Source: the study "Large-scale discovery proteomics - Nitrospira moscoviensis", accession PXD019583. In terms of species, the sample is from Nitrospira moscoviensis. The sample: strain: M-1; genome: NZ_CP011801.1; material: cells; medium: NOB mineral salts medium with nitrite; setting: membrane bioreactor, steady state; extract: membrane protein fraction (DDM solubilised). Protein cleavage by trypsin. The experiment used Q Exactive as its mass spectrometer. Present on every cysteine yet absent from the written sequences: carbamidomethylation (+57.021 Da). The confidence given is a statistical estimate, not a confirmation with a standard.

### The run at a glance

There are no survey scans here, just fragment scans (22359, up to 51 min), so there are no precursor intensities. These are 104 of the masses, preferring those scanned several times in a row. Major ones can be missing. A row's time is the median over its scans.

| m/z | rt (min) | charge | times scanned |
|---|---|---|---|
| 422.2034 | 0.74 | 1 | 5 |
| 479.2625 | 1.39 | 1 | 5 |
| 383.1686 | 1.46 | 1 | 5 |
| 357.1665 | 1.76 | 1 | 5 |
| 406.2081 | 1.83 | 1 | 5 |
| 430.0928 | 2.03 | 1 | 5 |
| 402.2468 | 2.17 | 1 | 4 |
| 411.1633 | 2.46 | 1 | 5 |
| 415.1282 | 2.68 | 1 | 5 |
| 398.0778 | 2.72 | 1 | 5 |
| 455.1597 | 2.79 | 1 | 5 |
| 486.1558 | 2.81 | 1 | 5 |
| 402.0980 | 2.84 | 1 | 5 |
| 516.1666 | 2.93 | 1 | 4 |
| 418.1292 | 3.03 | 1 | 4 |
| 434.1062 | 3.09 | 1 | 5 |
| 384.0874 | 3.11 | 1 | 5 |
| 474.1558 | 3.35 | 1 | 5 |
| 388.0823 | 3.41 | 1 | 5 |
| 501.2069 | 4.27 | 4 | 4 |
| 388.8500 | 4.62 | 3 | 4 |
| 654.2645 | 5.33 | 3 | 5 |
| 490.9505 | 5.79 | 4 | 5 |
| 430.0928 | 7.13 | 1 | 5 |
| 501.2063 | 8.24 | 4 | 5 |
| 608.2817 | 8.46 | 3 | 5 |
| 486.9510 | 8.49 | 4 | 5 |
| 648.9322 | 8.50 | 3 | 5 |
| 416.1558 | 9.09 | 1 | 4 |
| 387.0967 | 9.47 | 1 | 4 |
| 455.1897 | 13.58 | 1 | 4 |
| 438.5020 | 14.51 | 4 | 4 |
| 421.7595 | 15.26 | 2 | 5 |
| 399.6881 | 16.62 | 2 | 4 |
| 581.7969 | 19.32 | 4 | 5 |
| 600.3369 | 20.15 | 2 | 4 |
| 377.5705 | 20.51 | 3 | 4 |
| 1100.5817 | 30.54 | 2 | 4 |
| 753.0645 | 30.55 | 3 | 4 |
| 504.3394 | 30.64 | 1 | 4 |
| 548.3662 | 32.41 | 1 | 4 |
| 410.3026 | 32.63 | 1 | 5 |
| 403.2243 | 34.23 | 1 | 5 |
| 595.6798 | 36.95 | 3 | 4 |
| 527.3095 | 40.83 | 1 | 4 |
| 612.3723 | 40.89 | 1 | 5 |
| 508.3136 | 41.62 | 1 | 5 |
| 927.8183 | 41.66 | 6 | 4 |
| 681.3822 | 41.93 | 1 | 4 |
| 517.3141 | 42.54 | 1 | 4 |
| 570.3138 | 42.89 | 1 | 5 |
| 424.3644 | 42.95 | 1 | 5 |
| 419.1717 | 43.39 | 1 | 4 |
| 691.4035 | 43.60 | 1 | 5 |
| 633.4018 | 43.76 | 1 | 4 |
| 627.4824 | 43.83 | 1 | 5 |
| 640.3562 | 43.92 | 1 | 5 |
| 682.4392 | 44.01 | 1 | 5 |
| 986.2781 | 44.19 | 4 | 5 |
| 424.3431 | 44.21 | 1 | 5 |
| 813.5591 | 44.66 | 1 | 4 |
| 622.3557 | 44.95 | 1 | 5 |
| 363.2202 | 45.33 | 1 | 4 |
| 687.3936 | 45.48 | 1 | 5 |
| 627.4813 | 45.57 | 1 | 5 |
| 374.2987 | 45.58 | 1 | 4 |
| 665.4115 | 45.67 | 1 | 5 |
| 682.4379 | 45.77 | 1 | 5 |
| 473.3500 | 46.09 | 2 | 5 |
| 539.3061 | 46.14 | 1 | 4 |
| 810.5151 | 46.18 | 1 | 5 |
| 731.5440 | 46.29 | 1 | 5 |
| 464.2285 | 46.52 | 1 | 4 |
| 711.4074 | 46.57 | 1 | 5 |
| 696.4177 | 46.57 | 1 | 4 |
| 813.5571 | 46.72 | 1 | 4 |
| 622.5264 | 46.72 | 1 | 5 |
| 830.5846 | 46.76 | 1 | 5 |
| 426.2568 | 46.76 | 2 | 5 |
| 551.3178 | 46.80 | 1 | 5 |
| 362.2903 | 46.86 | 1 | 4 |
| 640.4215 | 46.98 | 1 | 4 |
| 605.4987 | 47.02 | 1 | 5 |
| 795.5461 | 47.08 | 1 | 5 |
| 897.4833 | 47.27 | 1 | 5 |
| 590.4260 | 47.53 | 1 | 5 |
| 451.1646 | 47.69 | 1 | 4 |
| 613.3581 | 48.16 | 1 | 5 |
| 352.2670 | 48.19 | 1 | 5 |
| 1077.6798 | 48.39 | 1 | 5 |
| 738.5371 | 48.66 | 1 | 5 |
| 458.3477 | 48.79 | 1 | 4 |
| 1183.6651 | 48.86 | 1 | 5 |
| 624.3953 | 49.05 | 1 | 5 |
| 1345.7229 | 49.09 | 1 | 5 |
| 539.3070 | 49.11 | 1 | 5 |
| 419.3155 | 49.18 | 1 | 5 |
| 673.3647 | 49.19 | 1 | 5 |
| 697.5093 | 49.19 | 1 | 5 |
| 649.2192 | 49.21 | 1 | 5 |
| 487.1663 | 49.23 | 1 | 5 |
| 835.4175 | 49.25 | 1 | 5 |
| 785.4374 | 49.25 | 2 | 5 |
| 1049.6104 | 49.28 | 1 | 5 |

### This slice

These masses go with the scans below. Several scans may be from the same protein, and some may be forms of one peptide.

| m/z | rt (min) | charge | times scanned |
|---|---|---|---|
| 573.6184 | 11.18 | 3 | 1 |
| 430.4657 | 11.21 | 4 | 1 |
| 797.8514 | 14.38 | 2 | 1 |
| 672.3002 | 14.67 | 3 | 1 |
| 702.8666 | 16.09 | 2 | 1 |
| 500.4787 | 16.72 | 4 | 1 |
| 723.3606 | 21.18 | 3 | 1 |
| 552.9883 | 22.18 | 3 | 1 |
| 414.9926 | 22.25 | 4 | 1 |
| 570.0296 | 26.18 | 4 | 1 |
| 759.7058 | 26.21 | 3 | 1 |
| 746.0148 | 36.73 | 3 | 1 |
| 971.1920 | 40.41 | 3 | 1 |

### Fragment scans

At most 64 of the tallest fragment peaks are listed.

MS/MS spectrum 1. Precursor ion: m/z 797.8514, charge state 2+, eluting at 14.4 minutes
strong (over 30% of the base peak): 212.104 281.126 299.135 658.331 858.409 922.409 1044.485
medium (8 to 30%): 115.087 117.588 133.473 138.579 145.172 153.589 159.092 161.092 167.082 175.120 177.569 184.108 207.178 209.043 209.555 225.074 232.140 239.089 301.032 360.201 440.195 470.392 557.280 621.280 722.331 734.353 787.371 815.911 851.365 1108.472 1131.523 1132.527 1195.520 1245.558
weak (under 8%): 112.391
Assignments:
- 175.120: y1 +R
- 232.140: y2 +G
- 360.201: y3 +Q
- 621.280: y5 +NM(ox)
- 722.331: y6 +T
- 851.365: y7 +E
- 922.409: y8 +A
- 1195.520: y10 +SW
- 557.280: y5-CH4SO
- 658.331: y6-CH4SO
- 787.371: y7-CH4SO
- 858.409: y8-CH4SO
- 1044.485: y9-CH4SO
- 1131.523: y10-CH4SO
- 1245.558: y11-CH4SO
- 161.092: a2
- 281.126: int(SPN-H2O)
- 299.135: int(SPN)
- 159.092: imm. W
- 1132.527: y10-CH4SO isotope
Candidates, best first:
* TSPNSWAETNM(ox)QGR, 99%

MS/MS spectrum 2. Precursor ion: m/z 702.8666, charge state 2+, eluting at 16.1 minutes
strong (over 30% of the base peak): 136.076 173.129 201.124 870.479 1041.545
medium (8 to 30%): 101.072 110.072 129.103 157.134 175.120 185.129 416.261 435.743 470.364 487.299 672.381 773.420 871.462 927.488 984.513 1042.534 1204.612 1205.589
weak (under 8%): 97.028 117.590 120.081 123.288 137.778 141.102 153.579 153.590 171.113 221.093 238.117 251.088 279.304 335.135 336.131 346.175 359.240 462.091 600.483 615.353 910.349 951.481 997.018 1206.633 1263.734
Assignments: no assignments
Candidates, best first: no confident match

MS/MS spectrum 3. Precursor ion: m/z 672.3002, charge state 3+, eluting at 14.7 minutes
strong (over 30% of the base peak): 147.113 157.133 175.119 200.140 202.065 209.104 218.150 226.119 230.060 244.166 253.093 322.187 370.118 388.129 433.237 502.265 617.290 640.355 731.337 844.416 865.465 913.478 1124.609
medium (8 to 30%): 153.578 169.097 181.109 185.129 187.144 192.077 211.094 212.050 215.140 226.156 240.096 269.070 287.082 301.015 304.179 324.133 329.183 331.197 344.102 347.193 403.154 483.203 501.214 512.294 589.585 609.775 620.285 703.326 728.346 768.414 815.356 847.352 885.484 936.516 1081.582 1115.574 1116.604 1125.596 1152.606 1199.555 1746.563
Assignments:
- 147.113: y1 +K
- 218.150: y2 +A
- 347.193: y3 +E
- 620.285: y6 +SGE
- 847.352: y14 2+
- 185.129: b2 +IA
- 322.187: b3 +H
- 200.140: y2-H2O
- 329.183: y3-H2O
- 703.326: y7-CH4SO
- 815.356: y14-CH4SO 2+
- 304.179: b3-H2O
- 157.133: a2
Candidates, best first:
* IAHDTERDYFM(ox)SGEEAK, 90%
Probably mixed in: LTLNRGEEPAAPQQTVHR (3+), giving y1 175.119, b2 215.140, y4 512.294, y5 640.355, y6 768.414, y7 865.465, b8 913.478, b11 1152.606

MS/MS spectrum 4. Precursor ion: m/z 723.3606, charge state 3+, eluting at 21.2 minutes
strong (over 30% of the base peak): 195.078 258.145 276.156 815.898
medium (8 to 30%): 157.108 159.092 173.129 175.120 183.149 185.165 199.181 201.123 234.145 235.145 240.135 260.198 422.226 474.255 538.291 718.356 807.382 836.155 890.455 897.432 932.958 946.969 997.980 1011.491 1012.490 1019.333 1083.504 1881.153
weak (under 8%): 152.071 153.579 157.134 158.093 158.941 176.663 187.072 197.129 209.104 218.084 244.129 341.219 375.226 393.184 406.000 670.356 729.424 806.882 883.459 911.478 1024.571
Assignments:
- 276.156: y2 +EK
- 375.226: y3 +V
- 538.291: y4 +Y
- 1083.504: b9
- 815.898: b13 2+
- 897.432: b14 2+ +Y
- 946.969: b15 2+ +V
- 1011.491: b16 2+ +E
- 258.145: y2-H2O
- 997.980: y16-NH3 2+
- 807.382: b13-NH3 2+
- 173.129: int(VT-CO)
- 197.129: int(PV)
- 201.123: int(VT)
Candidates, best first:
* RPVTQEEQDRIYDYVEK, 90%

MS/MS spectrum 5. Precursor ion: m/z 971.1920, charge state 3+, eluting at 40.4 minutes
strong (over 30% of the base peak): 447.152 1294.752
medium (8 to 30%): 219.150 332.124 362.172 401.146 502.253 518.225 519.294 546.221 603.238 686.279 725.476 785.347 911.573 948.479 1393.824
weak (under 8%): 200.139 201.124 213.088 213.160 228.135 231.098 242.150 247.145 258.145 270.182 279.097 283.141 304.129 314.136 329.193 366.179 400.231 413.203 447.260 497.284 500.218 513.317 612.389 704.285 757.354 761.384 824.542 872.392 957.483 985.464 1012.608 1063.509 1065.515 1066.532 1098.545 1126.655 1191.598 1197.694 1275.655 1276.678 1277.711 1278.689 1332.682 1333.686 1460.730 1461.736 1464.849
Assignments:
- 329.193: y3 +GPR
- 400.231: y4 +A
- 513.317: y5 +L
- 612.389: y6 +V
- 725.476: y7 +L
- 824.542: y8 +V
- 911.573: y9 +S
- 1012.608: y10 +T
- 1126.655: y11 +N
- 1197.694: y12 +A
- 1294.752: y13 +P
- 1393.824: y14 +V
- 1464.849: y15 +A
- 332.124: b3 +(pyro)-QGY
- 447.152: b4 +D
- 546.221: b5 +V
- 603.238: b6 +G
- 704.285: b7 +T
- 1277.711: y13-NH3
- 686.279: b7-H2O
- 785.347: b8-H2O
- 872.392: b9-H2O
- 985.464: b10-H2O
- 1098.545: b11-H2O
- 304.129: a3
- 518.225: a5
- 201.124: int(TV)
- 213.088: int(TE-H2O)
- 213.160: int(VL)
- 231.098: int(TE)
- 242.150: int(LAG)
- 258.145: int(VGT)
- 279.097: int(YD)
- 283.141: int(PAN)
Candidates, best first:
* (pyro)-QGYDVGTVSLLTETAVPANTSVLVLAGPR, 99%

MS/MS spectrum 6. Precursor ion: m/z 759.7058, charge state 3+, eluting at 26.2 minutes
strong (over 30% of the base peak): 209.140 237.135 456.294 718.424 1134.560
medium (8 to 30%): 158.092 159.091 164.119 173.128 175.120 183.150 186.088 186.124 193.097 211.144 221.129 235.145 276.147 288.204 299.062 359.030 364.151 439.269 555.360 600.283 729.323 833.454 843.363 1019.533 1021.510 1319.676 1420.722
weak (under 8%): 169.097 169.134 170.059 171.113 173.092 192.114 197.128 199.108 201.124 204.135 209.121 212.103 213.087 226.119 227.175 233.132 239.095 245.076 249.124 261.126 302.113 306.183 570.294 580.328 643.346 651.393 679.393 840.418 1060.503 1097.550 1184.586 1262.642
Assignments:
- 175.120: y1 +R
- 456.294: y4 +PLA
- 555.360: y5 +V
- 718.424: y6 +Y
- 833.454: y7 +D
- 1019.533: y8 +W
- 1134.560: y9 +D
- 1319.676: y11 +GK
- 1420.722: y12 +T
- 237.135: b2 +HV
- 600.283: b5 +TFD
- 729.323: b6 +E
- 158.092: y1-NH3
- 439.269: y4-NH3
- 209.140: a2
- 169.134: int(VP-CO)
- 173.128: int(VT-CO)
- 183.150: int(PL-CO)
- 186.124: int(GK)
- 197.128: int(VP)
- 201.124: int(VT)
- 211.144: int(PL)
- 221.129: int(TF-CO)
- 245.076: int(DE)
- 249.124: int(TF)
- 302.113: int(DW)
- 364.151: int(TFD)
- 159.091: imm. W
Candidates, best first:
* HVTFDEQTGKDWDYVPLAR, 99%

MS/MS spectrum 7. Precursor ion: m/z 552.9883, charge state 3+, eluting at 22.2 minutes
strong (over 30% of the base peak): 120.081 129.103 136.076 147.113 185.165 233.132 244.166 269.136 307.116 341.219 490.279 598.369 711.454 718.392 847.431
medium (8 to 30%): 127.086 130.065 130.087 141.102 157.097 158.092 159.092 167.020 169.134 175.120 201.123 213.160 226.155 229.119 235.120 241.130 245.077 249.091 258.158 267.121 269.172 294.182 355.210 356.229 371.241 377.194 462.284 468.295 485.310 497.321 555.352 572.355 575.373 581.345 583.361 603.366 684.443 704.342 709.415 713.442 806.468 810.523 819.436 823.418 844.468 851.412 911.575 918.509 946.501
Assignments:
- 147.113: y1 +K
- 244.166: y2 +P
- 341.219: y3 +P
- 497.321: y4 +R
- 598.369: y5 +T
- 711.454: y6 +I
- 356.229: y6 2+
- 810.523: y7 +V
- 377.194: b3 +RYG
- 490.279: b4 +L
- 603.366: b5 +I
- 718.392: b6 +D
- 847.431: b7 +E
- 946.501: b8 +V
- 129.103: y1-H2O
- 130.087: y1-NH3
- 226.155: y2-H2O
- 581.345: y5-NH3
- 462.284: a4
- 819.436: a7
- 918.509: a8
- 185.165: int(VI-CO)
- 201.123: int(ID-CO)
- 213.160: int(VI)
- 229.119: int(ID)
- 245.077: int(DE)
- 258.158: int(TR)
- 355.210: int(TRP)
- 371.241: int(ITR)
- 468.295: int(ITRP)
- 136.076: imm. Y
Candidates, best first:
* RYGLIDEVITRPPK, 99%

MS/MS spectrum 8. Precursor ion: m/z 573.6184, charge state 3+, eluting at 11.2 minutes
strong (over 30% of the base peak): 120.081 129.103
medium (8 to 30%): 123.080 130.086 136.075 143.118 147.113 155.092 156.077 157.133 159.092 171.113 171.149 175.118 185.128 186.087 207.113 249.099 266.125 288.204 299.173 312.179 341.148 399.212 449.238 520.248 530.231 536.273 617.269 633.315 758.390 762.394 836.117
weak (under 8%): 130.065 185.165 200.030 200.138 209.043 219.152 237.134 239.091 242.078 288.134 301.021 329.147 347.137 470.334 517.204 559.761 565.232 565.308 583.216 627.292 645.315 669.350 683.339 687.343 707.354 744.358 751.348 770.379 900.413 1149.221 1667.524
Assignments:
- 156.077: y1 +H
- 312.179: y2 +R
- 449.238: y3 +H
- 536.273: y4 +S
- 683.339: y5 +F
- 770.379: y6 +S
- 185.128: b2 +LA
- 707.354: b6
- 627.292: b11-NH3 2+
- 157.133: a2
- 120.081: imm. F
Candidates, best first:
* LAQHQELESFSHRH, 99%

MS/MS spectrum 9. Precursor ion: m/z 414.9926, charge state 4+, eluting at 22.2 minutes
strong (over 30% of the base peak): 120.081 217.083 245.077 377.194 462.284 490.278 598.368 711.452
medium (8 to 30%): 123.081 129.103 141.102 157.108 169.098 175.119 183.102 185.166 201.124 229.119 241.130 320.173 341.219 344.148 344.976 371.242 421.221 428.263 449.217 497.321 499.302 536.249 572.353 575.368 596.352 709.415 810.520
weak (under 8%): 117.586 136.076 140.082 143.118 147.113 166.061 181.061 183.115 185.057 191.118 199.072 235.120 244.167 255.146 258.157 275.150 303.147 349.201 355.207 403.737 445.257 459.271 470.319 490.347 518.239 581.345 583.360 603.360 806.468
The same neutral mass as scan 7, in a different charge state and at about the same time. The peaks in common include that scan's b5, y1, y2, y3, y4, y5, y6 and y7.
Assignments:
- 147.113: y1 +K
- 244.167: y2 +P
- 341.219: y3 +P
- 497.321: y4 +R
- 598.368: y5 +T
- 711.452: y6 +I
- 810.520: y7 +V
- 320.173: b2 +RY
- 377.194: b3 +G
- 490.278: b4 +L
- 603.360: b5 +I
- 129.103: y1-H2O
- 581.345: y5-NH3
- 303.147: b2-NH3
- 349.201: a3
- 462.284: a4
- 575.368: a5
- 344.148: int(DEV)
- 355.207: int(TRP)
- 371.242: int(ITR)
- 136.076: imm. Y
Candidates, best first:
* RYGLIDEVITRPPK, 99%

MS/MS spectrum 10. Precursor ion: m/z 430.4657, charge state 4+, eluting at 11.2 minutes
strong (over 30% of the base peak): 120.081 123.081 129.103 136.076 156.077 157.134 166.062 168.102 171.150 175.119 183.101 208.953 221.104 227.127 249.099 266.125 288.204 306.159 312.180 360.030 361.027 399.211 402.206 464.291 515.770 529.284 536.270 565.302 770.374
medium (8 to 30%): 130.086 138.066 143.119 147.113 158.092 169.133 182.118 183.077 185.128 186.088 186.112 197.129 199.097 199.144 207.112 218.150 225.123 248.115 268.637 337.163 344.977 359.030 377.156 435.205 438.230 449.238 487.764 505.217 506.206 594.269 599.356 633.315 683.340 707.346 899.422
The same neutral mass as scan 8, at another charge and at about the same time. Recurring here: scan 8's b2, b6, y1, y2, y3, y4, y5 and y6.
Assignments:
- 156.077: y1 +H
- 312.180: y2 +R
- 449.238: y3 +H
- 225.123: y3 2+
- 536.270: y4 +S
- 268.637: y4 2+
- 683.340: y5 +F
- 770.374: y6 +S
- 899.422: y7 +E
- 185.128: b2 +LA
- 707.346: b6
- 138.066: y1-H2O
- 402.206: b7-NH3 2+
- 157.134: a2
- 337.163: int(AQH)
- 120.081: imm. F
Candidates, best first:
* LAQHQELESFSHRH, 99%

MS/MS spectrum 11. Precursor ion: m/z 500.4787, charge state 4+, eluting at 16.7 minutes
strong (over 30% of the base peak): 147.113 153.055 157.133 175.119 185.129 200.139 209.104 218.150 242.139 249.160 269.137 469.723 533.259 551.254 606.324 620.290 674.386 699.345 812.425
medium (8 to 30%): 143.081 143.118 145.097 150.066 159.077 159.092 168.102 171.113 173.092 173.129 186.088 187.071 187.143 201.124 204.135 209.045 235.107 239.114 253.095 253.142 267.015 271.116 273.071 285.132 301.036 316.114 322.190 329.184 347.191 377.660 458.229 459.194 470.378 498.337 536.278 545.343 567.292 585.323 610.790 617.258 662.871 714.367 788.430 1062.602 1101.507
Against scan 3, the neutral mass is about 15.99 Da lighter. The peaks in common include that scan's b2, b3, y1, y2, y3 and y6.
Assignments:
- 147.113: y1 +K
- 218.150: y2 +A
- 347.191: y3 +E
- 533.259: y5 +GE
- 620.290: y6 +S
- 185.129: b2 +IA
- 322.190: b3 +H
- 469.723: b8 2+
- 1101.507: b9 +Y
- 551.254: b9 2+
- 200.139: y2-H2O
- 201.124: y2-NH3
- 329.184: y3-H2O
- 458.229: y4-H2O
- 157.133: a2
- 316.114: int(GEE)
Candidates, best first:
* IAHDTERDYFMSGEEAK, 99%

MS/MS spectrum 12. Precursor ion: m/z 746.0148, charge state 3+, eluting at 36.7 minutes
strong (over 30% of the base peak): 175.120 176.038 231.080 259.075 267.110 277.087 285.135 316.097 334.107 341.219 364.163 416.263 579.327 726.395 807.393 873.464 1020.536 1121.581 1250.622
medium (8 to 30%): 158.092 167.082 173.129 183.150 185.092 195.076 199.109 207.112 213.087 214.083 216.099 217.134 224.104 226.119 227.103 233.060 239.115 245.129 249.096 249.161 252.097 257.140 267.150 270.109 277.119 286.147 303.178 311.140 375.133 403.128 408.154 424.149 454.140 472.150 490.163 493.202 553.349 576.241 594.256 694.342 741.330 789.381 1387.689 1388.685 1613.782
Assignments: no assignments
Candidates, best first: no peptide assigned

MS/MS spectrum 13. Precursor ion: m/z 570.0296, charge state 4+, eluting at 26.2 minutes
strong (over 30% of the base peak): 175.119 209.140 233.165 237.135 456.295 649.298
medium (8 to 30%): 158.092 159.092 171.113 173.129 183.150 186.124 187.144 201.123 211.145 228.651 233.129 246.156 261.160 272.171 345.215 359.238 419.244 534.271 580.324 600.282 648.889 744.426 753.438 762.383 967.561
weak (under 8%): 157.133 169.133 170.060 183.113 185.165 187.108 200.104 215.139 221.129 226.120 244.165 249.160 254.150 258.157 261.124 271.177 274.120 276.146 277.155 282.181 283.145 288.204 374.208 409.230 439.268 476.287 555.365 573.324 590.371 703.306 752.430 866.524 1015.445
Same neutral mass as scan 6, in a different charge state and at about the same time. Shared peaks include that scan's b2, b5, y1, y4 and y5.
Assignments:
- 175.119: y1 +R
- 246.156: y2 +A
- 359.238: y3 +L
- 456.295: y4 +P
- 228.651: y4 2+
- 555.365: y5 +V
- 237.135: b2 +HV
- 600.282: b5 +TFD
- 1015.445: b9
- 158.092: y1-NH3
- 439.268: y4-NH3
- 209.140: a2
- 282.181: int(PLA)
- 159.092: imm. W
Candidates, best first:
* HVTFDEQTGKDWDYVPLAR, 90%

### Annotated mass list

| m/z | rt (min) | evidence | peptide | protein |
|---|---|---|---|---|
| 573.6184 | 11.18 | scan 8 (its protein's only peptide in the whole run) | LAQHQELESFSHRH | zitB (rests on one peptide) |
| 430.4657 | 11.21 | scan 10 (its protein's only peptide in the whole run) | LAQHQELESFSHRH | zitB (rests on one peptide) |
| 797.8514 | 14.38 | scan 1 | TSPNSWAETNM(ox)QGR | Uncharacterized protein (A0A0K2G9R6) |
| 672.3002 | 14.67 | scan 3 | IAHDTERDYFM(ox)SGEEAK | clpP |
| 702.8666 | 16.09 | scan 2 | unassigned | - |
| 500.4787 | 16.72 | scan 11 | IAHDTERDYFMSGEEAK | clpP |
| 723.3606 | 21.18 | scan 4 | RPVTQEEQDRIYDYVEK | Uncharacterized protein (A0A0K2G9R6) |
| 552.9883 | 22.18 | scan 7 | RYGLIDEVITRPPK | clpP |
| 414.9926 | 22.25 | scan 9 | RYGLIDEVITRPPK | clpP |
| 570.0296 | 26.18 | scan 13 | HVTFDEQTGKDWDYVPLAR | Uncharacterized protein (A0A0K2G9R6) |
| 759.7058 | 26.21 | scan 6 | HVTFDEQTGKDWDYVPLAR | Uncharacterized protein (A0A0K2G9R6) |
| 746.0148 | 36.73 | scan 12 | unassigned | - |
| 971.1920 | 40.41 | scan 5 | (pyro)-QGYDVGTVSLLTETAVPANTSVLVLAGPR | Uncharacterized protein (A0A0K2G9R6) |

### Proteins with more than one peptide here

- Scans 1, 4, 5, 6 and 13: 4 peptides of Uncharacterized protein (NITMOv2_1173, A0A0K2G9R6). These scans cover residues 238-283 and 355-387 of its 507 residues.
- Scans 3, 7, 9 and 11: 2 peptides of ATP-dependent Clp protease proteolytic subunit (clpP, A0A0K2G6Z7). These scans cover residues 164-194 of its 210 residues.